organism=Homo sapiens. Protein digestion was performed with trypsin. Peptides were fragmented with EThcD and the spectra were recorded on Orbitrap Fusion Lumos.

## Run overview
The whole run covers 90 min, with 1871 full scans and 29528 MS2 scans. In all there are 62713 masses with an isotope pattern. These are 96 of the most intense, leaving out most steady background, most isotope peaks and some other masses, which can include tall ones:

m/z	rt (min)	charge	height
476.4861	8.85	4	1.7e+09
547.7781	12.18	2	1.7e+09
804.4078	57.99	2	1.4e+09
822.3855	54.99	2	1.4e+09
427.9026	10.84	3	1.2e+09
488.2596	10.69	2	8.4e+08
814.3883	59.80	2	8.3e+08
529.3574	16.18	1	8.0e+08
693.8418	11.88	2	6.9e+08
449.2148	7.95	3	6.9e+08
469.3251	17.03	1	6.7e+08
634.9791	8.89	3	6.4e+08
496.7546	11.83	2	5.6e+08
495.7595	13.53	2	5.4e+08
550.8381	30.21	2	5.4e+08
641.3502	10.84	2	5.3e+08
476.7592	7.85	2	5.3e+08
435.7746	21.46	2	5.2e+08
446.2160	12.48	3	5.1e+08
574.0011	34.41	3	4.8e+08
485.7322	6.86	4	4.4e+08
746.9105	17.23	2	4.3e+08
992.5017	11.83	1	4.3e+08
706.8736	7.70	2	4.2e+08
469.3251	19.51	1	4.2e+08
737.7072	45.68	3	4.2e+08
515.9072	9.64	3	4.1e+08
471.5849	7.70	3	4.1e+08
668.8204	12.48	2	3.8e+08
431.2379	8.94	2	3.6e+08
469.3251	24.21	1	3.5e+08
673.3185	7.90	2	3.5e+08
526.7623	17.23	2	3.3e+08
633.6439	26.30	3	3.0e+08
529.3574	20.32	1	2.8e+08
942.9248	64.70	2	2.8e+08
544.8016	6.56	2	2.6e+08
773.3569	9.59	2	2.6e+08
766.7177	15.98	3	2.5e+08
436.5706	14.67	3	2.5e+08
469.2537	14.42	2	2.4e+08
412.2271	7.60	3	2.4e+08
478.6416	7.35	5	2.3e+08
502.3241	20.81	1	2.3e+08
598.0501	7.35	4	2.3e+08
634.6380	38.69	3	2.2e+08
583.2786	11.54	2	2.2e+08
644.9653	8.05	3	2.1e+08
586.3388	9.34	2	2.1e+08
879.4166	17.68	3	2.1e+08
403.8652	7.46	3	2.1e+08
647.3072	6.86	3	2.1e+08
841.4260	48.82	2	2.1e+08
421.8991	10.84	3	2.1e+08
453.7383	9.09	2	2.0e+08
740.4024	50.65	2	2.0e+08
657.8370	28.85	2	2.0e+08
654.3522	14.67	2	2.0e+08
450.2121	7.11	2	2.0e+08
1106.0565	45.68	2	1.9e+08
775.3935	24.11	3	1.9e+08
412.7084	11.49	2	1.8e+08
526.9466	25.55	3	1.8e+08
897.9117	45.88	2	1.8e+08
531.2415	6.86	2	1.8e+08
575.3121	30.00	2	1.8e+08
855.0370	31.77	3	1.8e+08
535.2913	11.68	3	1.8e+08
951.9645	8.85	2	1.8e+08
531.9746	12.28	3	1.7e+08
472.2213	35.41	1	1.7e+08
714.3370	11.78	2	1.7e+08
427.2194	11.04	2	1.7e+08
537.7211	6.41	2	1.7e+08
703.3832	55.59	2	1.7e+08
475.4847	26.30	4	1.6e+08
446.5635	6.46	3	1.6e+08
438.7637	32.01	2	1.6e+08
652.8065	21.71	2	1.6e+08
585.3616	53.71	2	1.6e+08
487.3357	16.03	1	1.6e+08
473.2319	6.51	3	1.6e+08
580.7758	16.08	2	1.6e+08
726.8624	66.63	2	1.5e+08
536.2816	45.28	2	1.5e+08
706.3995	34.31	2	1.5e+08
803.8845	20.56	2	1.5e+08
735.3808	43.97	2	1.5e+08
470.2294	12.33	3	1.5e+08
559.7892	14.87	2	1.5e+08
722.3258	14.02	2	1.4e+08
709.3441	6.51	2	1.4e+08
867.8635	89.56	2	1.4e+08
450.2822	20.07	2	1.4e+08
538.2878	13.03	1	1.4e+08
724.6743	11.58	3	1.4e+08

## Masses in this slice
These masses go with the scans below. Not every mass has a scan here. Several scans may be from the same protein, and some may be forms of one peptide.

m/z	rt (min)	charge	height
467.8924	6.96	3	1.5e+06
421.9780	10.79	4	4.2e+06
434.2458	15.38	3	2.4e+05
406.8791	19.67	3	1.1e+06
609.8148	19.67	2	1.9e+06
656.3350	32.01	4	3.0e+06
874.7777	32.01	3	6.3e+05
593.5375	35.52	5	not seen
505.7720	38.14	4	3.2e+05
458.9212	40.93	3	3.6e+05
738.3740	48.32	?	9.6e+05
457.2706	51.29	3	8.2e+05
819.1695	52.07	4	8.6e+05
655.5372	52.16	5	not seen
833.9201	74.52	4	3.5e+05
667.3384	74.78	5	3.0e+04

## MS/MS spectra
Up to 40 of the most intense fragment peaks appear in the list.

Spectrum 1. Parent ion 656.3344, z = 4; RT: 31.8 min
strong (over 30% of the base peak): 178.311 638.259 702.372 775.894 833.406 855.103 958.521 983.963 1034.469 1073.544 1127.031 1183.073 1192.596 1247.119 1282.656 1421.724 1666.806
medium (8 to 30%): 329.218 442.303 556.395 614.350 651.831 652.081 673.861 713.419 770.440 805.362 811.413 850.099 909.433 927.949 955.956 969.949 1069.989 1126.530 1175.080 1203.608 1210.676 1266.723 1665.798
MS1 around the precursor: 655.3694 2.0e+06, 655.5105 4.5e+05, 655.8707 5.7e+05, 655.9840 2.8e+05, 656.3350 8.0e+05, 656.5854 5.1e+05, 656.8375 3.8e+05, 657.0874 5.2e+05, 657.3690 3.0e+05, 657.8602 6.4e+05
Marked peaks:
  673.861 y12^2
  702.372 y13^2
  556.395 z5
  775.894 z14^2
  955.956 z18^2
  1175.080 z22^2
  614.350 c5
  713.419 c6
  770.440 c7
  958.521 c9
  1073.544 c10
  1421.724 c13
  1665.798 c15
  833.406 c15^2
  969.949 c18^2
  1034.469 c19^2
  1069.989 c20^2
  1126.530 c21^2
  1203.608 z11+H
  1666.806 z15+H
  651.831 parent-H2O^4
  652.081 parent-NH3^4
  1127.031 c21^2 13C
Candidate: EKEPIVGSTDYGKDEDSAEALLKK
Confidence in the match: highly likely
Alternative assignments: KEEPIVGSTDYGKDEDSAEALLKK, less likely
Source protein: Spectrin alpha chain, non-erythrocytic 1 (SPTAN1, Q13813)

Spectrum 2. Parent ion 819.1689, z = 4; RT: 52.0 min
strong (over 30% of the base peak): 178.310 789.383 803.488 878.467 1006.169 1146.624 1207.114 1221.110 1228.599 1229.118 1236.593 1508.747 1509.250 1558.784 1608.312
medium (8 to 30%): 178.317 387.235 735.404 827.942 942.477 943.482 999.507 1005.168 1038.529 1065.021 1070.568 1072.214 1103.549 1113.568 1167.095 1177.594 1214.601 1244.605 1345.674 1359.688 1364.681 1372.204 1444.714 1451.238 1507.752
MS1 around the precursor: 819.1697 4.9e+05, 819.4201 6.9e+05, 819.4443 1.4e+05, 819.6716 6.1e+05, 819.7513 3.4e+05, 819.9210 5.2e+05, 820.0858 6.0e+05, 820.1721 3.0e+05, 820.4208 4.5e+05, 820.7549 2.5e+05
Marked peaks:
  942.477 z9
  1070.568 z10
  827.942 z14^2
  878.467 z15^2
  1065.021 z18^2
  1236.593 z21^2
  1444.714 z24^2
  1508.747 z25^2
  1006.169 z25^3
  387.235 c3
  803.488 c6
  1146.624 c9
  1038.529 c16^2
  1167.095 c18^2
  1372.204 c22^2
  1451.238 c24^2
  1558.784 c26^2
  1507.752 y25-H2O^2
  943.482 z9+H
  1214.601 b19-NH3^2
  1509.250 z25^2 13C
Candidate: LQQLFRDVEDEETWIREKEPIAASTNR
Confidence in the match: almost certain
Source protein: Spectrin alpha chain, non-erythrocytic 1 (SPTAN1, Q13813)

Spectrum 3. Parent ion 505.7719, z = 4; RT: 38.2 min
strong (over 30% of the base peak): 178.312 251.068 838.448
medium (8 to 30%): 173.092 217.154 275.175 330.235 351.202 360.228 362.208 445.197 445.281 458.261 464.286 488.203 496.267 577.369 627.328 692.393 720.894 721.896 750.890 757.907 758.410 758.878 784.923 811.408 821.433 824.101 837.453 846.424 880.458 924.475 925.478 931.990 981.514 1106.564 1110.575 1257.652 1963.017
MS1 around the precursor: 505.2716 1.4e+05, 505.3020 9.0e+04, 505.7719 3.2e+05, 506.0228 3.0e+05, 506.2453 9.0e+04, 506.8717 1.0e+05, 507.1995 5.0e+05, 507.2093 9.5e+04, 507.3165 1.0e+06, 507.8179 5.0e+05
Marked peaks:
  838.448 y6
  1106.564 z8
  846.424 z14^2
  924.475 z15^2
  330.235 c2
  458.261 c8^2
  720.894 c12^2
  784.923 c13^2
  931.990 c15^2
  821.433 y6-NH3
Candidate: RRAQLADSFHLQQFFR
Confidence in the match: highly likely
Source protein: Spectrin alpha chain, non-erythrocytic 1 (SPTAN1, Q13813)

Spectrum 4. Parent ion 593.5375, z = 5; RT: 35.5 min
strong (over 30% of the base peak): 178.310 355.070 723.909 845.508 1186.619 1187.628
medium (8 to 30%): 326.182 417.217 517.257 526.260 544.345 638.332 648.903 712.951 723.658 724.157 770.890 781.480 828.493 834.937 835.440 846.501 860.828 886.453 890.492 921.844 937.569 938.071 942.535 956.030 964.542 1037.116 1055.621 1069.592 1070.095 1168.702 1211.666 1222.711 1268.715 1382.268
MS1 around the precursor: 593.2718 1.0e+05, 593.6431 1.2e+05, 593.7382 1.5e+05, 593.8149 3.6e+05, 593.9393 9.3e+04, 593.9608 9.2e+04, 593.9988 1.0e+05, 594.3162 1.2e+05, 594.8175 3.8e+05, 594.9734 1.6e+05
Marked peaks:
  638.332 z12^2
  770.890 z14^2
  834.937 z15^2
  544.345 c5
  828.493 c8
  942.535 c9
  1055.621 c10
  1168.702 c11
  648.903 c12^2
  712.951 c13^2
  781.480 c14^2
  845.508 c15^2
  937.569 c17^2
  1037.116 c19^2
  860.828 c24^3
  835.440 z15^2 13C
  938.071 c17^2 13C
Candidate: GKDLIGVQNLLKKHQALQAEIAGHEPR
Confidence in the match: highly likely
Source protein: Spectrin alpha chain, non-erythrocytic 1 (SPTAN1, Q13813)

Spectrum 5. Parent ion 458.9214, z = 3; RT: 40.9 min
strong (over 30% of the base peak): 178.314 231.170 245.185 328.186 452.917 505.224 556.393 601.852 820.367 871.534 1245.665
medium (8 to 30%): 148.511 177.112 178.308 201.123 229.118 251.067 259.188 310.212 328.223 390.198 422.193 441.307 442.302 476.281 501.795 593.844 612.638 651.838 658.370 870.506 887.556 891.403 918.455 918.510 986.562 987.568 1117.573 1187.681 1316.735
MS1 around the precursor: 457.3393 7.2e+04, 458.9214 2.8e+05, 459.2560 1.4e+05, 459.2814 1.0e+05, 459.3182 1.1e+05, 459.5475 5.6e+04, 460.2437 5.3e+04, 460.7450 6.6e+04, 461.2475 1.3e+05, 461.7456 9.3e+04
Marked peaks:
  887.556 y8
  501.795 y9^2
  601.852 y11^2
  259.188 z2
  556.393 z5
  871.534 z8
  986.562 z9
  593.844 z11^2
  390.198 c4
  505.224 c5
  820.367 c8
  891.403 c9
  1117.573 c11
  1245.665 c12
  987.568 z9+H
  1187.681 z11+H
  452.917 parent-H2O^3
  201.123 internal-SL
  229.118 internal-LD
Candidate: GDSLDSVEALIKK
Confidence in the match: about even
Alternative assignments: GDSLDSVEALLKK, about even
Source protein: Spectrin alpha chain, non-erythrocytic 1 (SPTAN1, Q13813)

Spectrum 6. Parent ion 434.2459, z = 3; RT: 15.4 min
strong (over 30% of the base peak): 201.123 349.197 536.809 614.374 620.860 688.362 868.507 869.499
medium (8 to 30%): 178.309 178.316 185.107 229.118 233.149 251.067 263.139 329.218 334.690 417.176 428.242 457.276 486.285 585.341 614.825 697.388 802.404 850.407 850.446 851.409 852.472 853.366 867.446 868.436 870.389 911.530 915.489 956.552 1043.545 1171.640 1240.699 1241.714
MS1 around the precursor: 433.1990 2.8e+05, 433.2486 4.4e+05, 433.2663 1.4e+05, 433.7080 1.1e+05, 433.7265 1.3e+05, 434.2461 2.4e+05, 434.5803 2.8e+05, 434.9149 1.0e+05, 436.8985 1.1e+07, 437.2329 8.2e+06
Marked peaks:
  486.285 y8^2
  536.809 y9^2
  614.374 z5
  585.341 z10^2
  229.118 b2
  688.362 c6
  802.404 c7
  915.489 c8
  1043.545 c9
  1171.640 c10
  956.552 z8+H
  201.123 a2
  428.242 parent-H2O^3
Candidate: DLTNVQNLQKK
Confidence in the match: almost certain
Source protein: Spectrin alpha chain, non-erythrocytic 1 (SPTAN1, Q13813)

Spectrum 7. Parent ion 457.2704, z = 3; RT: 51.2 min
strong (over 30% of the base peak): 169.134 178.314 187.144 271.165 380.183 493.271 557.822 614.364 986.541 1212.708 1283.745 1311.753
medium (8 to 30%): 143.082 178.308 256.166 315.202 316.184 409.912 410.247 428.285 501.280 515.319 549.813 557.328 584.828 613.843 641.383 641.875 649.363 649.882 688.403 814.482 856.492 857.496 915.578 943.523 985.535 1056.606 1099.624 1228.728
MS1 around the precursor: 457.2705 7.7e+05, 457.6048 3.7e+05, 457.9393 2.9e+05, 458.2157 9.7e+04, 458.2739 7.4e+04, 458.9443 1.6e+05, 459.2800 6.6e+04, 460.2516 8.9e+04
Marked peaks:
  501.280 y7^2
  557.822 y8^2
  614.364 y9^2
  409.912 y9^3
  649.882 y10^2
  315.202 z2
  428.285 z3
  557.328 z4
  856.492 z6
  985.535 z7
  493.271 z7^2
  549.813 z8^2
  641.875 z10^2
  143.082 b2
  256.166 b3
  515.319 c5
  814.482 c7
  943.523 c8
  1056.606 c9
  1212.708 c10
  857.496 z6+H
  986.541 z7+H
  1099.624 z8+H
  1283.745 z10+H
  410.247 y9^3 13C
Candidate: AALLELWELRR
Confidence in the match: almost certain
Source protein: Spectrin alpha chain, non-erythrocytic 1 (SPTAN1, Q13813)

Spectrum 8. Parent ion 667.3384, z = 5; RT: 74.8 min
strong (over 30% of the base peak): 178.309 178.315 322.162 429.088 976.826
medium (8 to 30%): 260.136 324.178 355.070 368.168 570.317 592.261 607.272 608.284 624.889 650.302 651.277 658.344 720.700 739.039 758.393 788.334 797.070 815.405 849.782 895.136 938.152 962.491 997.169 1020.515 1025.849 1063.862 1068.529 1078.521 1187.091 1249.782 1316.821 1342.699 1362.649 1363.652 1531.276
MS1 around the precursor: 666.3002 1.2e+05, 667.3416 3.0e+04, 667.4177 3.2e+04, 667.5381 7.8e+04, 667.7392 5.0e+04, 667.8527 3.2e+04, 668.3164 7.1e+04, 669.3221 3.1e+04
Marked peaks:
  720.700 y19^3
  758.393 y20^3
  1025.849 y27^3
  260.136 z2
  651.277 z5
  788.334 z6
  1020.515 z27^3
  962.491 c8
  1362.649 c12
  895.136 c24^3
  938.152 c25^3
  1068.529 c28^3
  1363.652 c12 13C
Candidate: QEAFLLNEDLGDSLDSVEALLKKHEDFEK
Confidence in the match: highly likely
Source protein: Spectrin alpha chain, non-erythrocytic 1 (SPTAN1, Q13813)

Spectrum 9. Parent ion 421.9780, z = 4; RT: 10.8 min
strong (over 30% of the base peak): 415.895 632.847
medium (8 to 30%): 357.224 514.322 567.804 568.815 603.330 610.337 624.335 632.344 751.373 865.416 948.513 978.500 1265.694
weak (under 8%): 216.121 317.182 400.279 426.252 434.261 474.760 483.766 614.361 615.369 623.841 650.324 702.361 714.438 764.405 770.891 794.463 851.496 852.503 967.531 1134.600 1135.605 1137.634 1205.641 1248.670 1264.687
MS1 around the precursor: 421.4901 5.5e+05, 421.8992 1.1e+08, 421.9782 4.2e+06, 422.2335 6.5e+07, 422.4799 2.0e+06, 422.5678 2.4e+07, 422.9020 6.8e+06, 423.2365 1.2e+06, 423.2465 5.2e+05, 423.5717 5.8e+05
Marked peaks:
  702.361 z13^2
  770.891 z14^2
  794.463 c7
  764.405 c14^2
Candidate: KHQALQAEIAGHEPR
Confidence in the match: highly likely
Source protein: Spectrin alpha chain, non-erythrocytic 1 (SPTAN1, Q13813)

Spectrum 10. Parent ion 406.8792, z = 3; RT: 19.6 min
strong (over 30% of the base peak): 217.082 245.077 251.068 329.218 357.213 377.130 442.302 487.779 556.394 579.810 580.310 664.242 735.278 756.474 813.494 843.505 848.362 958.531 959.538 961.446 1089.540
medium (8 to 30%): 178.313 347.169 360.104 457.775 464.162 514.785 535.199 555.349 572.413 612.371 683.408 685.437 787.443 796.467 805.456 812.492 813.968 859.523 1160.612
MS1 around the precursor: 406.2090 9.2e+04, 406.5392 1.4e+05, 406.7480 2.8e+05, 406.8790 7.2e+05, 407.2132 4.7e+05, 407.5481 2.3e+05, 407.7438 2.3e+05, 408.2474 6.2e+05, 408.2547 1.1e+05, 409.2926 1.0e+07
Marked peaks:
  572.413 y5
  859.523 y8
  487.779 y9^2
  556.394 z5
  685.437 z6
  756.474 z7
  843.505 z8
  958.531 z9
  245.077 b2
  360.104 b3
  377.130 c3
  464.162 c4
  535.199 c5
  664.242 c6
  735.278 c7
  848.362 c8
  961.446 c9
  1089.540 c10
  959.538 z9+H
  217.082 a2
Candidate: DEDSAEALLKK
Confidence in the match: almost certain
Source protein: Spectrin alpha chain, non-erythrocytic 1 (SPTAN1, Q13813)

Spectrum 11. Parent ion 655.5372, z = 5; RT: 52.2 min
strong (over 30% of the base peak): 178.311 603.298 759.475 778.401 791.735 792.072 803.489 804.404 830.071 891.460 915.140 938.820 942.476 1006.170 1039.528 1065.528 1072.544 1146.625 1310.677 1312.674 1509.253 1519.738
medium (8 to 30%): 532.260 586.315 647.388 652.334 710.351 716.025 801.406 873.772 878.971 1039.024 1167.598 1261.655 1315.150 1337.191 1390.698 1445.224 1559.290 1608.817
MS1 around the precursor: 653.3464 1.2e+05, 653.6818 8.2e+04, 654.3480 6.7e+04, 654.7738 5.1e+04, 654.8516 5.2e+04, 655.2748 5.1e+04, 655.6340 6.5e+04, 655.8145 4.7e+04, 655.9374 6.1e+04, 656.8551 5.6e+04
Same neutral mass as scan 2, at another charge and at about the same time. Shared peaks include that scan's c6, c9, z9 and z25^3.
Marked peaks:
  791.735 y20^3
  830.071 y21^3
  532.260 z5
  603.298 z6
  942.476 z9
  710.351 z18^3
  1006.170 z25^3
  647.388 c5
  803.489 c6
  1146.625 c9
  1261.655 c10
  1390.698 c11
  1519.738 c12
  778.401 c18^3
  891.460 c21^3
  915.140 c22^3
  938.820 c23^3
  1039.528 c26^3
  792.072 y20^3 13C
Candidate: LQQLFRDVEDEETWIREKEPIAASTNR
Confidence in the match: almost certain
Source protein: Spectrin alpha chain, non-erythrocytic 1 (SPTAN1, Q13813)

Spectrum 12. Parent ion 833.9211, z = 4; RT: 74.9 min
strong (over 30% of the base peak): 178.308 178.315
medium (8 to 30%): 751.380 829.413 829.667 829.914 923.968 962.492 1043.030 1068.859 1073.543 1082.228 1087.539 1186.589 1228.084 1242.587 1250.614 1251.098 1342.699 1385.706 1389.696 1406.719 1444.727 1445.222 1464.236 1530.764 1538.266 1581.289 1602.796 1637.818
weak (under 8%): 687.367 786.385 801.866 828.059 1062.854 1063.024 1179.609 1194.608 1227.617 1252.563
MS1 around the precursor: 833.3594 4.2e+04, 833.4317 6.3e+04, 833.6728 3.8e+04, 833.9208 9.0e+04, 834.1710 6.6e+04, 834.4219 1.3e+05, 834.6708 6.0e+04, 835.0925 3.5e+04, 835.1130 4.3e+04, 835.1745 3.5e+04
Marked peaks:
  1194.608 y21^2
  1538.266 y27^2
  1602.796 y28^2
  1068.859 y28^3
  1186.589 z21^2
  1251.098 z22^2
  1062.854 b28^3
  962.492 c8
  1406.719 c25^2
  1464.236 c26^2
  1043.030 y18-H2O^2
  1250.614 y22-NH3^2
  1389.696 b25-NH3^2
  829.413 parent-H2O^4
  829.667 parent-NH3^4
  829.914 parent-NH3^4 13C
Candidate: QEAFLLNEDLGDSLDSVEALLKKHEDFEK
Confidence in the match: highly likely
Source protein: Spectrin alpha chain, non-erythrocytic 1 (SPTAN1, Q13813)

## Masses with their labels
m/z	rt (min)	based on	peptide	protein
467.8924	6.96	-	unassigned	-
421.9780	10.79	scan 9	KHQALQAEIAGHEPR	SPTAN1
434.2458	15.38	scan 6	DLTNVQNLQKK	SPTAN1
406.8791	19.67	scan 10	DEDSAEALLKK	SPTAN1
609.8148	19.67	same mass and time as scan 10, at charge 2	DEDSAEALLKK	SPTAN1
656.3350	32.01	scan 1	EKEPIVGSTDYGKDEDSAEALLKK	SPTAN1
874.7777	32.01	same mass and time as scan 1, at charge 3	EKEPIVGSTDYGKDEDSAEALLKK	SPTAN1
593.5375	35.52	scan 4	GKDLIGVQNLLKKHQALQAEIAGHEPR	SPTAN1
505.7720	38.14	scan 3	RRAQLADSFHLQQFFR	SPTAN1
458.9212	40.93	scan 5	GDSLDSVEALIKK (I or L uncertain)	SPTAN1
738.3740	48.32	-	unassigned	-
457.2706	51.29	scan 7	AALLELWELRR	SPTAN1
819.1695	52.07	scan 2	LQQLFRDVEDEETWIREKEPIAASTNR	SPTAN1
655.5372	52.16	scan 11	LQQLFRDVEDEETWIREKEPIAASTNR	SPTAN1
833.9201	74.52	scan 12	QEAFLLNEDLGDSLDSVEALLKKHEDFEK	SPTAN1
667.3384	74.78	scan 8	QEAFLLNEDLGDSLDSVEALLKKHEDFEK	SPTAN1

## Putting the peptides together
- Scans 1, 2, 3, 4, 5, 6, 7, 8, 9, 10, 11 and 12: 10 peptides of Spectrin alpha chain, non-erythrocytic 1 (SPTAN1, Q13813). These scans cover residues 450-460, 486-514, 565-580, 709-719, 786-839 and 908-931 of its 2472 residues.